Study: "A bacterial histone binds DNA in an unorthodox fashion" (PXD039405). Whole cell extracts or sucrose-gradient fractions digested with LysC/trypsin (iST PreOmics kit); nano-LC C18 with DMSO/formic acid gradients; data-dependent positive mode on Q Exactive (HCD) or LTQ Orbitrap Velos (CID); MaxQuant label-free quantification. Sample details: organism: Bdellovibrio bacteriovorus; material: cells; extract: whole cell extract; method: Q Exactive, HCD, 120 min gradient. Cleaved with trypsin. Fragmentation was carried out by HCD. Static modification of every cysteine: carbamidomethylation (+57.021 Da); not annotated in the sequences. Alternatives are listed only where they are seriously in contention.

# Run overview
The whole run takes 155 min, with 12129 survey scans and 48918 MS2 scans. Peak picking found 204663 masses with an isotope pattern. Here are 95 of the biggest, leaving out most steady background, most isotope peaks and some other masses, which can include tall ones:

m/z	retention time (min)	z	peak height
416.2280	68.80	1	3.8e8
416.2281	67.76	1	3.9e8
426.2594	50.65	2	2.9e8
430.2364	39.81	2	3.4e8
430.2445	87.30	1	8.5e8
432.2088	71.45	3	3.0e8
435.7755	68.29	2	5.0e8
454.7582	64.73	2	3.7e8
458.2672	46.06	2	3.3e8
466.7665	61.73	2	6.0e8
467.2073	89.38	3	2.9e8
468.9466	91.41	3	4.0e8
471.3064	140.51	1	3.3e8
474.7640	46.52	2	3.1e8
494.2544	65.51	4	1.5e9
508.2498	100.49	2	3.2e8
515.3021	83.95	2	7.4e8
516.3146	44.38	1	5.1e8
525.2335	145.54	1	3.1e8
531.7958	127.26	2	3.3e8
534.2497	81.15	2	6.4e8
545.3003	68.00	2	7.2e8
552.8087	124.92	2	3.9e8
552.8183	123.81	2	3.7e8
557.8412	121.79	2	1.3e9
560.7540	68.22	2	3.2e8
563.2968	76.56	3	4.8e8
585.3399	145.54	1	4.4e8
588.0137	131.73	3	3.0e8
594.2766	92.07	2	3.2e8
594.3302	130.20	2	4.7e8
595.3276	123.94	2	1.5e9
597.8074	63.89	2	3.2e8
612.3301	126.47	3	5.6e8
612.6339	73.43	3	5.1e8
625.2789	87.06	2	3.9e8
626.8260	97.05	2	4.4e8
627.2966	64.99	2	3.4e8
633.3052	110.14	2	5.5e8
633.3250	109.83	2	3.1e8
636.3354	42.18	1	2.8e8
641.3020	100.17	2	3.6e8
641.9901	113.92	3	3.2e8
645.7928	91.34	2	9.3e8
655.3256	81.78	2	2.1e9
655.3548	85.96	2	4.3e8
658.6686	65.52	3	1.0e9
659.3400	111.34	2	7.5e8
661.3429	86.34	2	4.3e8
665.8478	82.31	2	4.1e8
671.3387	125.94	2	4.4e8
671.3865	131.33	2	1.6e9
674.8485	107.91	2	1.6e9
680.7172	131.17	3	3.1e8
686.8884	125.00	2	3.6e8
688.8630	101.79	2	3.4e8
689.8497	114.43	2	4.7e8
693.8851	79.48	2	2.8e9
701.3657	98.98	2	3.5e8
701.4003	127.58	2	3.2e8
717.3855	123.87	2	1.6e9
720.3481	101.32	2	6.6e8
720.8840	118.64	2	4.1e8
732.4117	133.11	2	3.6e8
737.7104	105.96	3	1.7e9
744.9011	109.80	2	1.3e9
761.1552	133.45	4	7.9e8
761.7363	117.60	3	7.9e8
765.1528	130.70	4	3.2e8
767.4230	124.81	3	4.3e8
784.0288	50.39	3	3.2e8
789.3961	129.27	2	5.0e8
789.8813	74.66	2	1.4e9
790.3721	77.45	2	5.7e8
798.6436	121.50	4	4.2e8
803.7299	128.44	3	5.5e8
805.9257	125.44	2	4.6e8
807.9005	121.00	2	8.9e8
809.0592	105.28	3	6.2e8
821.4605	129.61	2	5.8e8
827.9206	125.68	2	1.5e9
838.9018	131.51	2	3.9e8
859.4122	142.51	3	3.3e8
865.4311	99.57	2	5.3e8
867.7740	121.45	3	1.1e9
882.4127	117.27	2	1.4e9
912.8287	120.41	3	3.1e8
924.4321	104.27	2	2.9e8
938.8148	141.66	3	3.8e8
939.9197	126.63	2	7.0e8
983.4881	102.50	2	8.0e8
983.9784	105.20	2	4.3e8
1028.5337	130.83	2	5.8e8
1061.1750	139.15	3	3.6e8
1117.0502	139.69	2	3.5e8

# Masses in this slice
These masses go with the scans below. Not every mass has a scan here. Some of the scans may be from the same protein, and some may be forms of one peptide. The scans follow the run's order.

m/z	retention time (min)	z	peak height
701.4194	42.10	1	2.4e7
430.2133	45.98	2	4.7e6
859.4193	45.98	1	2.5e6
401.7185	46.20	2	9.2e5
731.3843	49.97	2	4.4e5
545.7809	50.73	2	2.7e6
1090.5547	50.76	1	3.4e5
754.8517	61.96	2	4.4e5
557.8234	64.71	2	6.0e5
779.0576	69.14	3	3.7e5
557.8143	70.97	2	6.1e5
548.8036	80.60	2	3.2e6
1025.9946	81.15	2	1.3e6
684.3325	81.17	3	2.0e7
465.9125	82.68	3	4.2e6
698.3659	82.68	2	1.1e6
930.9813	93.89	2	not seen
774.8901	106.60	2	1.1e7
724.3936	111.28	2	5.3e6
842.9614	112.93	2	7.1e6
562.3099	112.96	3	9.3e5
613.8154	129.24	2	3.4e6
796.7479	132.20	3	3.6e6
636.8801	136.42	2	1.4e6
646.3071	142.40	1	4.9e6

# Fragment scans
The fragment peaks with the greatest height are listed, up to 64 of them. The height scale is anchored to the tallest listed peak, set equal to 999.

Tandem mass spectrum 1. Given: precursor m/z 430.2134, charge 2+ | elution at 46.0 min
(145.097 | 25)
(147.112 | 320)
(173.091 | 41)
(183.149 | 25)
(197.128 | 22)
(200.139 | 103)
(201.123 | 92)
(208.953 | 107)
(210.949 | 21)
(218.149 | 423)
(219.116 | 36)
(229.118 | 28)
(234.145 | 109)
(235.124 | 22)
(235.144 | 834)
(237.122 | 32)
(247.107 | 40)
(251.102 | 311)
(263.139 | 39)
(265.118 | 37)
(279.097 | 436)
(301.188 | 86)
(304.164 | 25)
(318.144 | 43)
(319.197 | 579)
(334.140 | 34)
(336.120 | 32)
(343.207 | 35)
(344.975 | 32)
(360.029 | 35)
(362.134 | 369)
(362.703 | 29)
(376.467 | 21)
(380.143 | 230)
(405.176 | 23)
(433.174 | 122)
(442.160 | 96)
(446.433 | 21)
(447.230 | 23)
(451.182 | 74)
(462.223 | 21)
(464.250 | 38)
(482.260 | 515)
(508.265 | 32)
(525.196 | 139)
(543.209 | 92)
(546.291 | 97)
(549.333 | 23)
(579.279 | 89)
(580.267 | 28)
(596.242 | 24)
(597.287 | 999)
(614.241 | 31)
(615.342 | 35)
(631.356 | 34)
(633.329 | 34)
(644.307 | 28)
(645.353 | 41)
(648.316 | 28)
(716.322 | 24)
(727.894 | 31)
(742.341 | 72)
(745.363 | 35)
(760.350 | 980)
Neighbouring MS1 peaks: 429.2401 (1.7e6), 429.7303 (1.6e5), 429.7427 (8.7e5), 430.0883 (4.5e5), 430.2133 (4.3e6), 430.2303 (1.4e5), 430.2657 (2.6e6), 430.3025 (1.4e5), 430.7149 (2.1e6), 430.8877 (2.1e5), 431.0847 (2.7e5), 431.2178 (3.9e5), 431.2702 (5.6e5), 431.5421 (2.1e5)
Matches:
1. VYDYTAK	99%
Fragment matches: 597.287 = y5, 760.350 = y6, 235.144 = a2, 319.197 = y3, 482.260 = y4, 279.097 = internal YD, 218.149 = y2, 362.134 = internal DYT-H2O, 147.112 = y1, 251.102 = internal YD-CO, 380.143 = internal DYT, 200.139 = y2-H2O, 442.160 = internal YDY, 543.209 = internal YDYT, 201.123 = y2-NH3, 579.279 = y5-H2O, 301.188 = y3-H2O, 451.182 = internal DYTA, 742.341 = y6-H2O, 173.091 = internal TA, 247.107 = internal YT-H2O, 263.139 = b2, 464.250 = y4-H2O, 265.118 = internal YT, 237.122 = internal YT-CO, 145.097 = internal TA-CO

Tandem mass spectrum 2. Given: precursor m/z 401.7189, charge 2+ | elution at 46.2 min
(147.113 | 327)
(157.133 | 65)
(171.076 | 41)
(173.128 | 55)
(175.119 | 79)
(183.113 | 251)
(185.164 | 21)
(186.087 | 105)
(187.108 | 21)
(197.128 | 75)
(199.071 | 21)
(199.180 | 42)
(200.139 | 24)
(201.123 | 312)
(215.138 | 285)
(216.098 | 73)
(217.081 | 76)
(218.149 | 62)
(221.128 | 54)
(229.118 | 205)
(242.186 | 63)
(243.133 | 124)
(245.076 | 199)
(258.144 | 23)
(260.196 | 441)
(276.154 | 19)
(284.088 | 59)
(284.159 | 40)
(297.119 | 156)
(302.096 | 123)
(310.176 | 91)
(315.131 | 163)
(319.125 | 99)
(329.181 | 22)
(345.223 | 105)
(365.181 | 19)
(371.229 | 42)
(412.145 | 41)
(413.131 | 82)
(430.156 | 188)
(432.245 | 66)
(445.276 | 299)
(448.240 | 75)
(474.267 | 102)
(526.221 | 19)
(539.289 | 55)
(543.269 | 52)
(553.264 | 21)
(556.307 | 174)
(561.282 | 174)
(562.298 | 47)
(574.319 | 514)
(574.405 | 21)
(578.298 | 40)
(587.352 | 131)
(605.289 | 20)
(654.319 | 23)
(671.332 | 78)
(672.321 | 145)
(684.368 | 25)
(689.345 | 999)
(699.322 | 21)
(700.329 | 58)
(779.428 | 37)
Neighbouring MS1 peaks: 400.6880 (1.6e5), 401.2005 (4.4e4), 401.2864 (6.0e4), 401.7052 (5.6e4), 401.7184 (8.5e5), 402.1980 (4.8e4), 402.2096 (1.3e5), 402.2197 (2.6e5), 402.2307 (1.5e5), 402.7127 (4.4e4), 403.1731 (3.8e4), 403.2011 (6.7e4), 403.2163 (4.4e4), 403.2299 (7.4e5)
Matches:
1. LDEGQLK	95%
Fragment matches: 689.345 = y6, 574.319 = y5, 260.196 = y2, 147.113 = y1, 201.123 = a2, 445.276 = y4, 229.118 = b2, 245.076 = internal DE, 430.156 = internal DEGQ, 556.307 = y5-H2O, 315.131 = internal EGQ, 297.119 = internal EGQ-H2O, 672.321 = y6-NH3, 302.096 = internal DEG, 186.087 = internal GQ, 671.332 = y6-H2O, 217.081 = internal DE-CO, 242.186 = y2-H2O, 284.088 = internal DEG-H2O, 371.229 = y3-NH3

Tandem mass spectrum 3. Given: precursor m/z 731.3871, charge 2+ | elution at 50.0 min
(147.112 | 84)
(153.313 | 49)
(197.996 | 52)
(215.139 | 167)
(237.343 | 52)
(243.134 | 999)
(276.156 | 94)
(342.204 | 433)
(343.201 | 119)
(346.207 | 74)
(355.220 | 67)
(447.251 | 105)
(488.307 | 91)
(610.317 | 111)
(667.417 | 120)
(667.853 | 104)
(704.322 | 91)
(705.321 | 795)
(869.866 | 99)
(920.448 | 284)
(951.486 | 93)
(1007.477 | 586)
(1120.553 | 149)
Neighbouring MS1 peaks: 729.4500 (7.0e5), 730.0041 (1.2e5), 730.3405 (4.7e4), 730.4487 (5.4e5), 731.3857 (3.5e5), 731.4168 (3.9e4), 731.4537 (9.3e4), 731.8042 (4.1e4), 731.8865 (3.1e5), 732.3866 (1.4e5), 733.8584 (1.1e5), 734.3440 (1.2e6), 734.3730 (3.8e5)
Matches:
1. IEVISSKPCATEK	99%
Fragment matches: 243.134 = b2, 705.321 = y6, 1007.477 = y9, 342.204 = b3, 920.448 = y8, 215.139 = a2, 1120.553 = y10, 610.317 = y11 2+, 276.156 = y2, 147.112 = y1

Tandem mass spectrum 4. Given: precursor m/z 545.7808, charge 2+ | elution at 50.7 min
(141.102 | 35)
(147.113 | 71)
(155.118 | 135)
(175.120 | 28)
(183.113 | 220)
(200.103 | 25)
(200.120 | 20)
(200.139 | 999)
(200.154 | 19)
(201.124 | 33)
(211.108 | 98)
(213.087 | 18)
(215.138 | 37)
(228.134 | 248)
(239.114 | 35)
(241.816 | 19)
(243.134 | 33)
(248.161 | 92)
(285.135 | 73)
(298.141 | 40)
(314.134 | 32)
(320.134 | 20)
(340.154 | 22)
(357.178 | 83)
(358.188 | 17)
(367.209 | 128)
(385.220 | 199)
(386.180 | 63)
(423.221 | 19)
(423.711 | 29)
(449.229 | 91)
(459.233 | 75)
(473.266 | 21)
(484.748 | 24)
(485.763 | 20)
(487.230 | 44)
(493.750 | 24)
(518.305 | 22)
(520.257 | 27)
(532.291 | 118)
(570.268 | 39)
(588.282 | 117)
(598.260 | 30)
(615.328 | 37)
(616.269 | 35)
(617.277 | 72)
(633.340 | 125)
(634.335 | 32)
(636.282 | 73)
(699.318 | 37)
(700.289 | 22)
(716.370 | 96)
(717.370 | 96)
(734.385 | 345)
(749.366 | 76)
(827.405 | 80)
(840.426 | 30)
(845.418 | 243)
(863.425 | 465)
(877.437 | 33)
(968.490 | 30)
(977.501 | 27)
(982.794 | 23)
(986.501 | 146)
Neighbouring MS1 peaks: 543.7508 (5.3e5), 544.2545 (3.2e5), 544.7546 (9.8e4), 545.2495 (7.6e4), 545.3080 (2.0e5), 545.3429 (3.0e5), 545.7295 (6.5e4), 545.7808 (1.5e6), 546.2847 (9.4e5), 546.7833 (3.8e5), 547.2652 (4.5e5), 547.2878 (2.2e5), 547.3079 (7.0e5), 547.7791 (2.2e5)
Matches:
1. NLETTFHTK	99%
Fragment matches: 200.139 = a2, 863.425 = y7, 734.385 = y6, 228.134 = b2, 845.418 = y7-H2O, 385.220 = y3, 367.209 = y3-H2O, 633.340 = y5, 532.291 = y4, 211.108 = b2-NH3, 716.370 = y6-H2O, 248.161 = y2, 357.178 = b3, 285.135 = internal FH, 147.113 = y1, 386.180 = internal TFH, 487.230 = internal TTFH, 215.138 = internal LE-CO, 615.328 = y5-H2O, 239.114 = internal HT, 243.134 = internal LE, 340.154 = b3-NH3

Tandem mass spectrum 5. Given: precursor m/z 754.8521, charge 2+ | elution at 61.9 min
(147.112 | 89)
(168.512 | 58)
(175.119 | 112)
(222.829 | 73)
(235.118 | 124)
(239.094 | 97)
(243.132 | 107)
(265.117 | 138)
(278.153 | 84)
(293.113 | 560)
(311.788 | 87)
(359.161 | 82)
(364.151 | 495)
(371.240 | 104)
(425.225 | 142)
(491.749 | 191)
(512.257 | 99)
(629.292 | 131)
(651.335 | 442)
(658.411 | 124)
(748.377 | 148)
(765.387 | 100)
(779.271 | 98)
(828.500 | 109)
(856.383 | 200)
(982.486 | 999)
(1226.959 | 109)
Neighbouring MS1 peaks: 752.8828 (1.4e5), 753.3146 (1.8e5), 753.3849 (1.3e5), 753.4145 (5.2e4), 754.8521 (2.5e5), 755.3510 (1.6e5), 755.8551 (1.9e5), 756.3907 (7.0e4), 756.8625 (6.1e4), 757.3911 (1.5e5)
Matches:
1. YEAYPHQLSGGMR	90%
Fragment matches: 982.486 = y9, 293.113 = b2, 364.151 = b3, 491.749 = y9 2+, 748.377 = y7, 265.117 = a2, 235.118 = internal PH, 175.119 = y1

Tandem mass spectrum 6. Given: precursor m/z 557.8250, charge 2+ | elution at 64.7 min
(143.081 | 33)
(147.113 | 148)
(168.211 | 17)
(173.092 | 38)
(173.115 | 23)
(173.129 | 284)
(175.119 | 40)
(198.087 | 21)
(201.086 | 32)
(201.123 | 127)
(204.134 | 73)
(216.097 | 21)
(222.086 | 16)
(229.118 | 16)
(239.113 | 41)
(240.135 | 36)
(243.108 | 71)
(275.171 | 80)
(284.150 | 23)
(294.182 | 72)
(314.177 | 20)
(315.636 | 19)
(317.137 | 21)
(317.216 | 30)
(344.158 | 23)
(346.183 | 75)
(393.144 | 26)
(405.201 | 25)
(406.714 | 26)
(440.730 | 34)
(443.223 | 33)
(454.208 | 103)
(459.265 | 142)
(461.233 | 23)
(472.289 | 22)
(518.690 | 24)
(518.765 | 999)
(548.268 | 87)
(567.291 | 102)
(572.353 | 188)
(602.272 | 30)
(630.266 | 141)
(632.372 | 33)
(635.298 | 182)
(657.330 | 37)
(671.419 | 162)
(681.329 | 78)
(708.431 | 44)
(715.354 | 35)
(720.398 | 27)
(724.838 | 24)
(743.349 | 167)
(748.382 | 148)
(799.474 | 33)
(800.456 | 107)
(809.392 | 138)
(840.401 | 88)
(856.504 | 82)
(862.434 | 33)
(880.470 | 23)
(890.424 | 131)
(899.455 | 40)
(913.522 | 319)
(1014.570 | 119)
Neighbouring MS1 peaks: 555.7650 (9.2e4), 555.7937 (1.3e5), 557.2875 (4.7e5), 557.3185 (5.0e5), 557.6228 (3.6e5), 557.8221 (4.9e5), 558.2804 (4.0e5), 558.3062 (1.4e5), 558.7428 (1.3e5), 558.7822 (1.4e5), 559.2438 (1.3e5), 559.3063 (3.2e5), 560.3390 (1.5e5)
Matches:
1. VTGGQVLLNGR with an M+1 precursor	99%
Fragment matches: 913.522 = y9, 173.129 = a2, 572.353 = y5, 671.419 = y6, 459.265 = y4, 201.123 = b2, 1014.570 = y10, 856.504 = y8, 346.183 = y3, 243.108 = internal GGQ, 175.119 = y1, 240.135 = b3-H2O, 443.223 = b5, 799.474 = y7, 344.158 = internal TGGQ, 198.087 = internal TGG-H2O, 216.097 = internal TGG

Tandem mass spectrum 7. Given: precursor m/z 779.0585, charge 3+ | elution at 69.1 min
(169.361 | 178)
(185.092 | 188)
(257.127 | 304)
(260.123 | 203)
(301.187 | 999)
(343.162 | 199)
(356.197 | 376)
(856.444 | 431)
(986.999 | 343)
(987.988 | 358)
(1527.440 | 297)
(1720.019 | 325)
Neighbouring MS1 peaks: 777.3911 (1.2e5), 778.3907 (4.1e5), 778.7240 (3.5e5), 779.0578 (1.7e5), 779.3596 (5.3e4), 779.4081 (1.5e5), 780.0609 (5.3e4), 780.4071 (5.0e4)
Matches:
1. TGTTNFDQEALLYHQQGKPGK with an M+2 precursor	60%
Fragment matches: 301.187 = y3, 856.444 = y15 2+, 986.999 = y17 2+, 260.123 = b3, 343.162 = b4-H2O

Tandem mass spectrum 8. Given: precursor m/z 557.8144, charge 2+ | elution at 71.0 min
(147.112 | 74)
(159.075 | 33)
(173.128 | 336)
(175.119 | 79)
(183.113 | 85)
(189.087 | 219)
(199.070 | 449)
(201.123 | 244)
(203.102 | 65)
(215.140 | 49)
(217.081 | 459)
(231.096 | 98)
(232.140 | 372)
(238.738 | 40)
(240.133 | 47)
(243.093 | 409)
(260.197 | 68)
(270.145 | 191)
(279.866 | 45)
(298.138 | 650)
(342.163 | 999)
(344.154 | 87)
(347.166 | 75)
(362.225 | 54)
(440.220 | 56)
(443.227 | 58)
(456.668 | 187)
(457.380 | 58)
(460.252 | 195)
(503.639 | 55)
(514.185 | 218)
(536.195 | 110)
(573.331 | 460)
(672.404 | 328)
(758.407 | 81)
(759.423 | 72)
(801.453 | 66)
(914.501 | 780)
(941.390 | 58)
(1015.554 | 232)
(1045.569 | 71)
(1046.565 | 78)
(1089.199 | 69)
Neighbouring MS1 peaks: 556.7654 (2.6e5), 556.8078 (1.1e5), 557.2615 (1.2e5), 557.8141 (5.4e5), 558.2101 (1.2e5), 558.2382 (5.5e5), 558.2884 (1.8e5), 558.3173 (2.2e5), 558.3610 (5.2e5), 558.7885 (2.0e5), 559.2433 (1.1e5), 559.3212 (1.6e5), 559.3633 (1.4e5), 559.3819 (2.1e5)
Matches:
1. VTGGQVLLN(deam)GR	99%
Fragment matches: 914.501 = y9, 573.331 = y5, 232.140 = y2, 173.128 = a2, 672.404 = y6, 201.123 = b2, 1015.554 = y10, 460.252 = y4, 344.154 = internal TGGQ, 183.113 = b2-H2O, 175.119 = y1, 347.166 = y3, 443.227 = b5, 240.133 = b3-H2O

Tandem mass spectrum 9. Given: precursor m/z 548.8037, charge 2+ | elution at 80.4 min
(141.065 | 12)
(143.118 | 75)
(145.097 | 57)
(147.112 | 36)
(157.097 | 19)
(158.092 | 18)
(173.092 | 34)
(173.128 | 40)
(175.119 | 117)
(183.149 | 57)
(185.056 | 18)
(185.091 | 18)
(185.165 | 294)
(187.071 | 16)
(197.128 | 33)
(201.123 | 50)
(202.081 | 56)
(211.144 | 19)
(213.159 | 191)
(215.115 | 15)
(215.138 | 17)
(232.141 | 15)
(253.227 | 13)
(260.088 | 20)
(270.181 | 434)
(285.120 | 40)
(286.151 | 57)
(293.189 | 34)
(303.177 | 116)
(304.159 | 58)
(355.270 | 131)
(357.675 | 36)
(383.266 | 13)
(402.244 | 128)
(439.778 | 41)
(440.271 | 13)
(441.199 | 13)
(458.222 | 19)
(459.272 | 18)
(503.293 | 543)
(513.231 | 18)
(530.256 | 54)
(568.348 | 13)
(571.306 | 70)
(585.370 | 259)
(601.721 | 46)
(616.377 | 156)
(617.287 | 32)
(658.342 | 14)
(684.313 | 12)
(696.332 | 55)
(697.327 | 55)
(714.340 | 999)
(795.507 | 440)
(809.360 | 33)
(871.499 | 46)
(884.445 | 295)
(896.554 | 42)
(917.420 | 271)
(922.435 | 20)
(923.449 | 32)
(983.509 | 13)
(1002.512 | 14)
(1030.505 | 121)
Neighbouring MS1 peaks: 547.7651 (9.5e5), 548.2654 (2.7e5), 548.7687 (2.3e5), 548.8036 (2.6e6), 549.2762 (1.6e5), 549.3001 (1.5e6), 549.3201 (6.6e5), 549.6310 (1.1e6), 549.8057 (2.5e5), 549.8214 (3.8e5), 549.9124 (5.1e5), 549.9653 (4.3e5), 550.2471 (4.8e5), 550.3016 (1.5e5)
Matches:
1. LVGIPSPEER	99%
Fragment matches: 714.340 = y6, 270.181 = b3, 884.445 = y8, 185.165 = a2, 213.159 = b2, 355.270 = a4, 175.119 = y1, 304.159 = y2, 286.151 = y2-H2O, 183.149 = internal IP-CO, 696.332 = y6-H2O, 530.256 = y4, 357.675 = y6 2+, 617.287 = y5, 211.144 = internal IP, 157.097 = internal VG, 158.092 = y1-NH3, 185.091 = internal PS, 513.231 = y4-NH3, 983.509 = y9, 383.266 = b4
Probable second peptide in the scan: KAEEISSGDLITVAGR (3+, m/z 549.30): 232.141 = y2, 303.177 = y3, 402.244 = y4, 458.222 = b4, 503.293 = y5, 571.306 = b5, 616.377 = y6, 658.342 = b6, 917.420 = b9, 1030.505 = b10

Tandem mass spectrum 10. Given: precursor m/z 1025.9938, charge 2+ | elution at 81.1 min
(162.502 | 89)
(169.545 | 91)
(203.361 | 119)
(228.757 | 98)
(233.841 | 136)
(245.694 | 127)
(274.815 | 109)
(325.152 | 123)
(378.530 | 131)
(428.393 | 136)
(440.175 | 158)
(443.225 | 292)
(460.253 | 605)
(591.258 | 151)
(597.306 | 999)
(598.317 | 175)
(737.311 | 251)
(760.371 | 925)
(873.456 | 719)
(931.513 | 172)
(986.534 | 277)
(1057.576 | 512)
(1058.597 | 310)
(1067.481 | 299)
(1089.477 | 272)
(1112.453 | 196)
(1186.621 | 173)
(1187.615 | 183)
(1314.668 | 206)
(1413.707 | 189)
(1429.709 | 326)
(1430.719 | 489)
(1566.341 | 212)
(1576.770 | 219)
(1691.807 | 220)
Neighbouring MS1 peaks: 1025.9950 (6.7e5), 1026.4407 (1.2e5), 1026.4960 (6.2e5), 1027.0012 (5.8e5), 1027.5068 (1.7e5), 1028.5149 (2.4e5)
Matches:
1. TGTTNFDQEALLYHQQGK	99%
Fragment matches: 597.306 = y5, 760.371 = y6, 873.456 = y7, 460.253 = y4, 1057.576 = y9, 1430.719 = y12 M+1, 1429.709 = y12, 443.225 = y4-NH3, 986.534 = y8, 737.311 = b7, 1576.770 = y13, 1314.668 = y11, 1187.615 = y10 M+1, 1186.621 = y10

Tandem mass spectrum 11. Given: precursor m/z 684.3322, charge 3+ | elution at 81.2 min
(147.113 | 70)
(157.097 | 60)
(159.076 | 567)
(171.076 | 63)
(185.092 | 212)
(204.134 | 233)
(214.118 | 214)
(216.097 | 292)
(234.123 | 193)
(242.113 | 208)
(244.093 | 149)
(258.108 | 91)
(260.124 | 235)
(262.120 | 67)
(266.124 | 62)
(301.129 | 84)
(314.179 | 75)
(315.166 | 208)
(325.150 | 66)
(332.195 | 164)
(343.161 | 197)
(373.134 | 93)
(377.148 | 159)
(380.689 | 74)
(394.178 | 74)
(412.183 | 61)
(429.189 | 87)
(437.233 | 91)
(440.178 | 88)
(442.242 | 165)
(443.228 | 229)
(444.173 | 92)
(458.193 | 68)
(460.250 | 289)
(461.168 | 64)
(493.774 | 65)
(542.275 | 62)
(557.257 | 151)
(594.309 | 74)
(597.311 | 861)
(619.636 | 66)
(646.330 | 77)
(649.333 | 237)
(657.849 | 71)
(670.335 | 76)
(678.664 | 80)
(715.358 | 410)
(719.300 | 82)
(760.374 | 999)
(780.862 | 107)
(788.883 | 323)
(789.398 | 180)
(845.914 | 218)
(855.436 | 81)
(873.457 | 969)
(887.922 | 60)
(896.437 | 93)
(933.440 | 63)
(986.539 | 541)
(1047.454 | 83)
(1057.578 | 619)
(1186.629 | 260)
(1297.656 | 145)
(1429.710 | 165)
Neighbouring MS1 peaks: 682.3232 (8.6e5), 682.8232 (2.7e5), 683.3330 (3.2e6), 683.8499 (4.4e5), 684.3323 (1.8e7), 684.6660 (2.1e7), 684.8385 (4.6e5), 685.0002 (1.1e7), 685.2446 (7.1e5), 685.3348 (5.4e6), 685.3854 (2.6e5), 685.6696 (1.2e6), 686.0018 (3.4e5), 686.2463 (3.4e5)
Same neutral mass as scan 10, in a different charge state and at about the same time. The peaks in common include scan 10's y4, y5, y6, y7, y8, y9, y10 and y12.
Matches:
1. TGTTNFDQEALLYHQQGK	99%
Fragment matches: 760.374 = y6, 873.457 = y7, 597.311 = y5, 1057.578 = y9, 159.076 = b2, 986.539 = y8, 715.358 = y12 2+, 216.097 = internal TN, 460.250 = y4, 1186.629 = y10, 649.333 = y11-NH3 2+, 260.124 = b3, 204.134 = y2, 443.228 = y4-NH3, 845.914 = y14 2+, 242.113 = b3-H2O, 315.166 = y3-NH3, 343.161 = b4-H2O, 234.123 = internal NF-CO, 442.242 = y4-H2O, 1429.710 = y12, 332.195 = y3, 377.148 = internal NFD, 244.093 = internal DQ, 1297.656 = y11-NH3, 896.437 = y15 2+, 373.134 = internal DQE, 444.173 = internal DQEA, 437.233 = y7 2+, 258.108 = internal QE, 429.189 = internal YHQ, 301.129 = internal YH, 719.300 = b7-H2O, 678.664 = p-NH3 3+, 380.689 = y6 2+, 657.849 = y11 2+, 147.113 = y1, 458.193 = b5-NH3, 262.120 = internal NF, 493.774 = y8 2+, 266.124 = internal HQ, 542.275 = internal LYHQ, 887.922 = y15-NH3 2+

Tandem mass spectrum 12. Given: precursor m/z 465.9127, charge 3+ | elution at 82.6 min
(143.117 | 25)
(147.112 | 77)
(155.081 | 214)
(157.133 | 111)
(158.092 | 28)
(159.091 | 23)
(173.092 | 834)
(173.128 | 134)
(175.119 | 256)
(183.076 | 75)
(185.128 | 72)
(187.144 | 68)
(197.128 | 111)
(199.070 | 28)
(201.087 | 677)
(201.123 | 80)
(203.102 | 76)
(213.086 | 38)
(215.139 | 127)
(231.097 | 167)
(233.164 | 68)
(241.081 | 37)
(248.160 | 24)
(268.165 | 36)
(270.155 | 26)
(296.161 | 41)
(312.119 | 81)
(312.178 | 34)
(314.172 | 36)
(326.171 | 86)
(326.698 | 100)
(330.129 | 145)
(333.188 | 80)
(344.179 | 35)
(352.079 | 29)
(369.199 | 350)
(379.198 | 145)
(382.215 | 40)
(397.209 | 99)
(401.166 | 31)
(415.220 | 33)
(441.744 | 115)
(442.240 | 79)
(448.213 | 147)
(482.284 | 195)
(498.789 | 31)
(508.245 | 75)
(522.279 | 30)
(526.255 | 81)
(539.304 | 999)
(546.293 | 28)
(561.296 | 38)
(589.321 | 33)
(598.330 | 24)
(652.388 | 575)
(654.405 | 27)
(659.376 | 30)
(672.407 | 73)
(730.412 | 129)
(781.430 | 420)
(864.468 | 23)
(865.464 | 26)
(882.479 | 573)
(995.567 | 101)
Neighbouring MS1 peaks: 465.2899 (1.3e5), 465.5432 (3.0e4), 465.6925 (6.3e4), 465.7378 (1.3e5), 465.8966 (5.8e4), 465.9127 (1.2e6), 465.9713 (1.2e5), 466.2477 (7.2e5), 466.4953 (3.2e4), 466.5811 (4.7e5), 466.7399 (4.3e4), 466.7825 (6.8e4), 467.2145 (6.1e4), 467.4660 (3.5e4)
Matches:
1. AEEALTELGLGHR	99%
Fragment matches: 539.304 = y5, 173.092 = a2, 201.087 = b2, 652.388 = y6, 882.479 = y8, 781.430 = y7, 369.199 = y3, 175.119 = y1, 482.284 = y4, 231.097 = internal TE, 330.129 = b3, 215.139 = internal LT, 441.744 = y8 2+, 157.133 = internal AL-CO, 197.128 = internal LT-H2O, 995.567 = y9, 326.698 = y6 2+, 326.171 = internal LTE-H2O, 312.119 = b3-H2O, 203.102 = internal TE-CO, 183.076 = b2-H2O, 185.128 = internal AL, 187.144 = internal LT-CO, 296.161 = internal EAL-H2O, 382.215 = y7-H2O 2+, 213.086 = internal TE-H2O, 314.172 = internal EAL, 344.179 = internal LTE, 312.178 = y2, 589.321 = y11-H2O 2+, 415.220 = internal EALT, 401.166 = b4, 522.279 = y5-NH3, 158.092 = y1-NH3, 270.155 = y5 2+, 598.330 = y11 2+, 864.468 = y8-H2O

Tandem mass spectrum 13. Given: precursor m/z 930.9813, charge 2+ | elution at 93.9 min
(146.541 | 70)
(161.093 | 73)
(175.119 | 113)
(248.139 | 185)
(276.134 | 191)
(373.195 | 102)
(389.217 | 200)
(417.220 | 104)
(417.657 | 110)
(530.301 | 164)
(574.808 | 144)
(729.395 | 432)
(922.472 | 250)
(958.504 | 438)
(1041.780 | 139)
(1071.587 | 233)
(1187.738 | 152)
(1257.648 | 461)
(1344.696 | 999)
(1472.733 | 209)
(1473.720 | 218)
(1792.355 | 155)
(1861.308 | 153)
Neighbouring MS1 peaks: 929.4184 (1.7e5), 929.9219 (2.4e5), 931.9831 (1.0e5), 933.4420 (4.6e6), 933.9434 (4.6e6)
Matches:
1. QFLQSGELTQAQLQNR	99%
Fragment matches: 1344.696 = y12, 1257.648 = y11, 958.504 = y8, 729.395 = y6, 922.472 = p-NH3 2+, 1071.587 = y9, 1472.733 = y13, 389.217 = b3, 276.134 = b2, 248.139 = a2, 530.301 = y4, 175.119 = y1, 417.220 = y3

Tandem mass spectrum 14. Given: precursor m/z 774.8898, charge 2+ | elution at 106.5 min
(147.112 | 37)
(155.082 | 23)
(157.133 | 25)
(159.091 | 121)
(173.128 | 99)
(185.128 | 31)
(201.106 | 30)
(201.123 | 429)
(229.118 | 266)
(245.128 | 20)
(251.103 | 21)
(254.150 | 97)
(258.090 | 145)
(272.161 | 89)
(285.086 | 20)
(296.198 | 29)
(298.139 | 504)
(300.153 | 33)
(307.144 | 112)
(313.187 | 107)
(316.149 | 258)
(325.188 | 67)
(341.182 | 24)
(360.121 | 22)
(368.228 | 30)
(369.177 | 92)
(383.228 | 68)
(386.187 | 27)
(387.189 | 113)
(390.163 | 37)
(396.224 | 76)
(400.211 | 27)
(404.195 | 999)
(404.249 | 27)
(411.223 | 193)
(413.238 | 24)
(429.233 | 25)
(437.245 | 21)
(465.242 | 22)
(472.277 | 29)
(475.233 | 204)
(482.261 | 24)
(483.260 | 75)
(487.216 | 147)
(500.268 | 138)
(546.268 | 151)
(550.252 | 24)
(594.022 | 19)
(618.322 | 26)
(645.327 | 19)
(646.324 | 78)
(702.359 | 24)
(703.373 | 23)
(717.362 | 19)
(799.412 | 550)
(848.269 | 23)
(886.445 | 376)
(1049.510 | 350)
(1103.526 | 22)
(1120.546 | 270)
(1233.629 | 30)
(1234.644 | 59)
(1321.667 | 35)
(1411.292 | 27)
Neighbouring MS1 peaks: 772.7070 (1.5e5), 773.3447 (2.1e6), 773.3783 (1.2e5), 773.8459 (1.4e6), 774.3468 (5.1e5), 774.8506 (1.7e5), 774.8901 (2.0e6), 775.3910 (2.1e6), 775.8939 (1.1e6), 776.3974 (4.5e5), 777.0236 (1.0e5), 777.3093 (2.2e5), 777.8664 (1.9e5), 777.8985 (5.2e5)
Matches:
1. DLSLAYSPGVAAPCK	99%
Fragment matches: 404.195 = y3, 799.412 = y8, 298.139 = b3-H2O, 201.123 = a2, 886.445 = y9, 1049.510 = y10, 1120.546 = y11, 229.118 = b2, 316.149 = b3, 475.233 = y4, 411.223 = b4-H2O, 546.268 = y5, 258.090 = internal PC, 500.268 = b5, 307.144 = y2, 254.150 = internal PGV, 272.161 = internal SLA, 396.224 = internal PGVAA, 325.188 = internal PGVA, 147.112 = y1, 185.128 = internal LA, 1233.629 = y12, 472.277 = a5, 386.187 = y3-H2O, 400.211 = y8 2+, 157.133 = internal LA-CO, 429.233 = b4, 702.359 = y7, 482.261 = b5-H2O, 341.182 = internal SPGV, 155.082 = internal PG, 1103.526 = y11-NH3, 251.103 = internal YS

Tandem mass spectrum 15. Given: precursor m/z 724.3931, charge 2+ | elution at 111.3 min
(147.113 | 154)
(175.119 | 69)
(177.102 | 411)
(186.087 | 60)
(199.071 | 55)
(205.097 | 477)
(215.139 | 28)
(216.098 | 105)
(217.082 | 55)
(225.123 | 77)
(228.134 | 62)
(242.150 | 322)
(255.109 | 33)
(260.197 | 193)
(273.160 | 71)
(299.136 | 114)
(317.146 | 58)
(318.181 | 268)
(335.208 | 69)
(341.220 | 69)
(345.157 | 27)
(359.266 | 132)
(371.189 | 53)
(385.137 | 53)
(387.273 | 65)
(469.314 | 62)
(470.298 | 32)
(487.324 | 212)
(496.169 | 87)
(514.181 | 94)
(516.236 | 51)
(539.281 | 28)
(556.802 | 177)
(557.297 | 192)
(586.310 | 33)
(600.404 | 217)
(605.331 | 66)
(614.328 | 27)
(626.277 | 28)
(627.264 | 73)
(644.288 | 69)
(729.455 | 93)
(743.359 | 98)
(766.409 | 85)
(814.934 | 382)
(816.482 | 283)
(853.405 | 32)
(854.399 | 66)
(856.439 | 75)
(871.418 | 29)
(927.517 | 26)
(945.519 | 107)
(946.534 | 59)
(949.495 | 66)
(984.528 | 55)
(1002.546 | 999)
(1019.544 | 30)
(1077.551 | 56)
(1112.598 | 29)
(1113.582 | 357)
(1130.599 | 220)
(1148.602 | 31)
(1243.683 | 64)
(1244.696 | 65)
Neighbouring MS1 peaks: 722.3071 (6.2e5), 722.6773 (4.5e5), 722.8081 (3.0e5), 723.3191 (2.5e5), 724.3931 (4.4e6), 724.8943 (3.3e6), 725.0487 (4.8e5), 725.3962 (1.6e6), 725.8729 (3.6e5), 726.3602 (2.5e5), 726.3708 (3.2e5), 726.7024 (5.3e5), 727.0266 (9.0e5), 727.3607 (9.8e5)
Matches:
1. GFLQGESEIQVLK	99%
Fragment matches: 1002.546 = y9, 205.097 = b2, 177.102 = a2, 1113.582 = y10-NH3, 242.150 = internal LQ, 816.482 = y7, 318.181 = b3, 1130.599 = y10, 600.404 = y5, 487.324 = y4, 260.197 = y2, 557.297 = y10-NH3 2+, 556.802 = y10-H2O 2+, 147.113 = y1, 359.266 = y3, 945.519 = y8, 729.455 = y6, 341.220 = internal IQV, 1244.696 = y11 M+1, 1243.683 = y11, 469.314 = y4-H2O, 228.134 = internal QV, 186.087 = internal QG, 217.082 = internal ES, 199.071 = internal ES-H2O, 984.528 = y9-H2O, 470.298 = y4-NH3, 1112.598 = y10-H2O, 927.517 = y8-H2O

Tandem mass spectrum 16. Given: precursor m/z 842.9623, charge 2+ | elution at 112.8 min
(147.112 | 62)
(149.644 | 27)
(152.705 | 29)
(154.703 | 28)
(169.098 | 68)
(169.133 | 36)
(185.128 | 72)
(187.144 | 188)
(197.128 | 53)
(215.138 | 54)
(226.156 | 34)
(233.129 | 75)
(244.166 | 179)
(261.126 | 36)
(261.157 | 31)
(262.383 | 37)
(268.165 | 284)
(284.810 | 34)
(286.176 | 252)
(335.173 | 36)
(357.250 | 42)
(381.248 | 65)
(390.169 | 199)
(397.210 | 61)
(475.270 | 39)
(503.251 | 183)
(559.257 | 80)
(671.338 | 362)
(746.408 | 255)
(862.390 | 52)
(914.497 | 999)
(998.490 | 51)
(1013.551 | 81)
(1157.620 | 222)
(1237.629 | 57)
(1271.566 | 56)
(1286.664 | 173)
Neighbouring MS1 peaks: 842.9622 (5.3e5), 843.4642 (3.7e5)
Matches:
1. LATIEGSVPAPYELPK	99%
Fragment matches: 914.497 = y8, 671.338 = internal PAPYEL, 268.165 = b3-H2O, 746.408 = y6, 286.176 = b3, 1157.620 = y11, 187.144 = internal TI-CO, 503.251 = internal PYEL, 244.166 = y2, 1286.664 = y12, 185.128 = b2, 169.098 = internal PA, 381.248 = b4-H2O, 147.112 = y1, 215.138 = internal TI, 197.128 = internal VP, 357.250 = y3, 169.133 = internal VP-CO, 226.156 = y2-H2O

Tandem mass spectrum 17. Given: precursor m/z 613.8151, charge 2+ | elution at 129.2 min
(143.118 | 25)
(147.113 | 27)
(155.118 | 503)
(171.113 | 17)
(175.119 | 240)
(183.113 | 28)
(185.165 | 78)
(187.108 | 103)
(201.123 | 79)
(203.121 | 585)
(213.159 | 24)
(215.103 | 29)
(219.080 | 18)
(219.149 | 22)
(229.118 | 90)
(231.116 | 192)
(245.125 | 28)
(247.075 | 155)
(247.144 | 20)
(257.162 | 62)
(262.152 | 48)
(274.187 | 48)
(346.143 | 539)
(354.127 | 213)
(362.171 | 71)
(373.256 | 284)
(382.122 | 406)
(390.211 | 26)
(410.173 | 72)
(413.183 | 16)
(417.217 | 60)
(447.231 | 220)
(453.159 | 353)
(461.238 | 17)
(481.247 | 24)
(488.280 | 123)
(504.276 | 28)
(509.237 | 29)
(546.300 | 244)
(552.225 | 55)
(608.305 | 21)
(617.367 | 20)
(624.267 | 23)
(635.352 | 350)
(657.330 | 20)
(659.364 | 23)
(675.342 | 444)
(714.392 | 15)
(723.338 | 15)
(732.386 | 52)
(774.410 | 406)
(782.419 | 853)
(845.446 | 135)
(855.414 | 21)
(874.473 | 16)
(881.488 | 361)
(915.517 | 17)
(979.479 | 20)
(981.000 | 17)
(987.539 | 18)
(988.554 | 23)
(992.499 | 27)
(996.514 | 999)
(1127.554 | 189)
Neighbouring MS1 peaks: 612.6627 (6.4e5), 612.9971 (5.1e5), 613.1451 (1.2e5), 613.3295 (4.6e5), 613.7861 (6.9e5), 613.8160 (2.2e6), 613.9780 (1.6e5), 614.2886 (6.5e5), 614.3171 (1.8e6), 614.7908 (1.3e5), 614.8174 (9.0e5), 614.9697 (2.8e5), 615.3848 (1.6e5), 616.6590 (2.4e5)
Matches:
1. VMDVFFDVVR	99%
Fragment matches: 996.514 = y8, 782.419 = y6, 203.121 = a2, 346.143 = b3, 881.488 = y7, 635.352 = y5, 373.256 = y3, 175.119 = y1, 231.116 = b2, 1127.554 = y9, 247.075 = internal MD, 488.280 = y4, 187.108 = internal DV-CO, 410.173 = internal FFD, 362.171 = internal DVF, 257.162 = y2-NH3, 274.187 = y2, 215.103 = internal DV, 509.237 = internal DVFF, 219.149 = internal VF-CO, 247.144 = internal VF, 979.479 = y8-NH3, 219.080 = internal MD-CO, 461.238 = internal FDVV

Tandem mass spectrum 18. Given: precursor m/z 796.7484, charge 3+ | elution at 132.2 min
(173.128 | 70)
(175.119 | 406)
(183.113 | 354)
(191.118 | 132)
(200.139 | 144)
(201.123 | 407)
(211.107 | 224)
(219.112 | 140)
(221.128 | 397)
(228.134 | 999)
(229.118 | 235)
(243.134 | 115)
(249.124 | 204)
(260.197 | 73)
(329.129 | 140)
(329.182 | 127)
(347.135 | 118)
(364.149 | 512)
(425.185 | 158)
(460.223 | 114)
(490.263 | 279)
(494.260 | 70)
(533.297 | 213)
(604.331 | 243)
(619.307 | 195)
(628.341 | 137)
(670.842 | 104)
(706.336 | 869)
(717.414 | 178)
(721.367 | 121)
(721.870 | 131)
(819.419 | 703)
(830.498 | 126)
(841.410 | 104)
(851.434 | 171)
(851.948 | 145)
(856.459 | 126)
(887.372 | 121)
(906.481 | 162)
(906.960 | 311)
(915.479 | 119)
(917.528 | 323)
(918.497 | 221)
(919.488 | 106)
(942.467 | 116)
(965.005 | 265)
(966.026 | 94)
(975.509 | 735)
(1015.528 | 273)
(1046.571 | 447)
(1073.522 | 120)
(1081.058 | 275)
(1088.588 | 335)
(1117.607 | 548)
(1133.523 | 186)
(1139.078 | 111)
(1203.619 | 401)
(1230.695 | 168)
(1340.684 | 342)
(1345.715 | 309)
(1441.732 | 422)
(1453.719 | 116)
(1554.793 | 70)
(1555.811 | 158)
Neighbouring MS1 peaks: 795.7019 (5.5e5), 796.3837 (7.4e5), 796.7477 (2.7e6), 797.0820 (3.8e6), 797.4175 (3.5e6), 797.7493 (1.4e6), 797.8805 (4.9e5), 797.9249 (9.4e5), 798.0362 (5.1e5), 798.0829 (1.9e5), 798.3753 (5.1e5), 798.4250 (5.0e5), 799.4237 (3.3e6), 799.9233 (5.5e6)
Matches:
1. LNMTVQFITHDLGVISEISDR	99%
Fragment matches: 228.134 = b2, 706.336 = y6, 975.509 = y9, 819.419 = y7, 1441.732 = y13, 201.123 = internal TV, 175.119 = y1, 1203.619 = y11, 183.113 = internal TV-H2O, 1340.684 = y12, 1088.588 = y10, 906.960 = y16-NH3 2+, 490.263 = y4, 1081.058 = y19 2+, 1015.528 = y18 2+, 965.005 = y17 2+, 229.118 = internal DL, 211.107 = b2-NH3, 918.497 = y8, 619.307 = y5, 851.434 = y15 2+, 200.139 = a2, 329.129 = internal NMT-H2O, 721.870 = y13 2+ M+1, 329.182 = internal TVQ, 721.367 = y13 2+, 915.479 = y16 2+, 347.135 = internal NMT, 1453.719 = b13-NH3, 243.134 = internal EI, 460.223 = b4, 670.842 = y12 2+, 173.128 = internal TV-CO, 1554.793 = y14
Probable second peptide in the scan: TFDLAESLLASGELK (2+, m/z 797.42): 249.124 = b2, 260.197 = y2, 364.149 = b3, 604.331 = y6, 717.414 = y7, 830.498 = y8, 917.528 = y9, 1046.571 = y10, 1117.607 = y11, 1230.695 = y12, 1345.715 = y13

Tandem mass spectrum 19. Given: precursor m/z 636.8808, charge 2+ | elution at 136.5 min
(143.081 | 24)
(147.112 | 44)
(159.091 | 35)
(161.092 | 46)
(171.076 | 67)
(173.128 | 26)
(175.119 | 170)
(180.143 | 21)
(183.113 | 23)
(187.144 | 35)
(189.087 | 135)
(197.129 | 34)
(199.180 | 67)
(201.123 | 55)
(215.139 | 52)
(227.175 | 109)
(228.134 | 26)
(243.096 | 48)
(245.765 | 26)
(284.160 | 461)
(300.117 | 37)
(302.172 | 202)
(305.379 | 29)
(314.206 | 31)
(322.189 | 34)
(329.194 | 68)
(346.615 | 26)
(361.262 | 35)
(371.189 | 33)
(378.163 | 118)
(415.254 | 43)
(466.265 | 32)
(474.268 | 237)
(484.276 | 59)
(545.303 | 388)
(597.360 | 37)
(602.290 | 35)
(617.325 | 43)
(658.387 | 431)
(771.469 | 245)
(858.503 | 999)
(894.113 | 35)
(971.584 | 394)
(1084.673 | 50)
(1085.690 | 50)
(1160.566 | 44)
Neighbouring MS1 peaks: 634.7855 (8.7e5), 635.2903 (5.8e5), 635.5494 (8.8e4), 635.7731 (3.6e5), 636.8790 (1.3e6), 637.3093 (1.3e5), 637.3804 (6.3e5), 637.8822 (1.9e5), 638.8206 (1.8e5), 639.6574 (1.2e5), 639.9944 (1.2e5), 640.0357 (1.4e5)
Matches:
1. STLLSILAGLER	90%
2. STLLSLLAGLER	10%
Fragment matches (top candidate): 858.503 = y8, 284.160 = b3-H2O, 658.387 = y6, 971.584 = y9, 545.303 = y5, 771.469 = y7, 474.268 = y4, 302.172 = b3, 175.119 = y1, 189.087 = b2, 227.175 = internal LL, 171.076 = b2-H2O, 199.180 = internal LL-CO, 484.276 = b5-H2O, 201.123 = internal LS, 215.139 = internal TL, 1084.673 = y10, 161.092 = a2, 415.254 = b4, 597.360 = b6-H2O, 187.144 = internal TL-CO, 197.129 = internal TL-H2O, 371.189 = internal AGLE, 314.206 = internal LLS, 173.128 = internal LS-CO, 183.113 = internal LS-H2O

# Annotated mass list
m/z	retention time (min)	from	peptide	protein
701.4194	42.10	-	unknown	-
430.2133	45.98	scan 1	VYDYTAK	NADP-dependent malic enzyme (A0A1Z3N8R4)
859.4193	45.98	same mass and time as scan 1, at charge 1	VYDYTAK	NADP-dependent malic enzyme (A0A1Z3N8R4)
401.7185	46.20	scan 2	LDEGQLK	ABC-type transporter, ATP-binding protein (Q6MQW2)
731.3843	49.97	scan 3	IEVISSKPCATEK	NADP-dependent malic enzyme (A0A1Z3N8R4)
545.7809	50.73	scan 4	NLETTFHTK	appD
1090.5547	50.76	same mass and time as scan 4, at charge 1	NLETTFHTK	appD
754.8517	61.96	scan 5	YEAYPHQLSGGMR	appD
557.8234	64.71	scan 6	VTGGQVLLNGR with an M+1 precursor	appD
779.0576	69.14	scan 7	TGTTNFDQEALLYHQQGKPGK with an M+2 precursor (uncertain)	NADP-dependent malic enzyme (A0A1Z3N8R4), if the peptide is right
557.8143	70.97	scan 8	VTGGQVLLN(deam)GR	appD
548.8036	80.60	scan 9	LVGIPSPEER	appD
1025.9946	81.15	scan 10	TGTTNFDQEALLYHQQGK	NADP-dependent malic enzyme (A0A1Z3N8R4)
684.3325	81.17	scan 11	TGTTNFDQEALLYHQQGK	NADP-dependent malic enzyme (A0A1Z3N8R4)
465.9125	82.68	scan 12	AEEALTELGLGHR	ABC-type transporter, ATP-binding protein (Q6MQW2)
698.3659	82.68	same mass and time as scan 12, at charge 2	AEEALTELGLGHR	ABC-type transporter, ATP-binding protein (Q6MQW2)
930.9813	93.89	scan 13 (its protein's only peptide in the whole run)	QFLQSGELTQAQLQNR	aad (rests on one peptide)
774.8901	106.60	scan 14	DLSLAYSPGVAAPCK	NADP-dependent malic enzyme (A0A1Z3N8R4)
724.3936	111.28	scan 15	GFLQGESEIQVLK	ABC-type transporter, ATP-binding protein (Q6MQW2)
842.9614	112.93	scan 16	LATIEGSVPAPYELPK	appD
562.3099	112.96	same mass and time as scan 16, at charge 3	LATIEGSVPAPYELPK	appD
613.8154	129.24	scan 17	VMDVFFDVVR	ABC-type transporter, ATP-binding protein (Q6MQW2)
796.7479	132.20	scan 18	LNMTVQFITHDLGVISEISDR	appD
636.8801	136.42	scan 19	STLLSILAGLER	ABC-type transporter, ATP-binding protein (Q6MQW2)
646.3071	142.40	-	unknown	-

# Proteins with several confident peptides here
- Scans 1, 3, 10, 11 and 14: 4 peptides of NADP-dependent malic enzyme (B9G79_09885, A0A1Z3N8R4). These scans cover residues 9-26, 30-57 and 66-72 of its 776 residues. Scan 7 may belong here too.
- Scans 2, 12, 15, 17 and 19: 5 peptides of ABC-type transporter, ATP-binding protein (Bd0341, Q6MQW2). These scans cover residues 11-23, 46-57, 121-133, 179-188 and 213-219 of its 221 residues.
- Scans 4, 5, 6, 8, 9, 16 and 18: 6 peptides of Putative oligopeptide transport system ATP-binding protein (appD, Q6ML33). These scans cover residues 11-19, 66-76, 140-162, 206-226 and 270-285 of its 322 residues.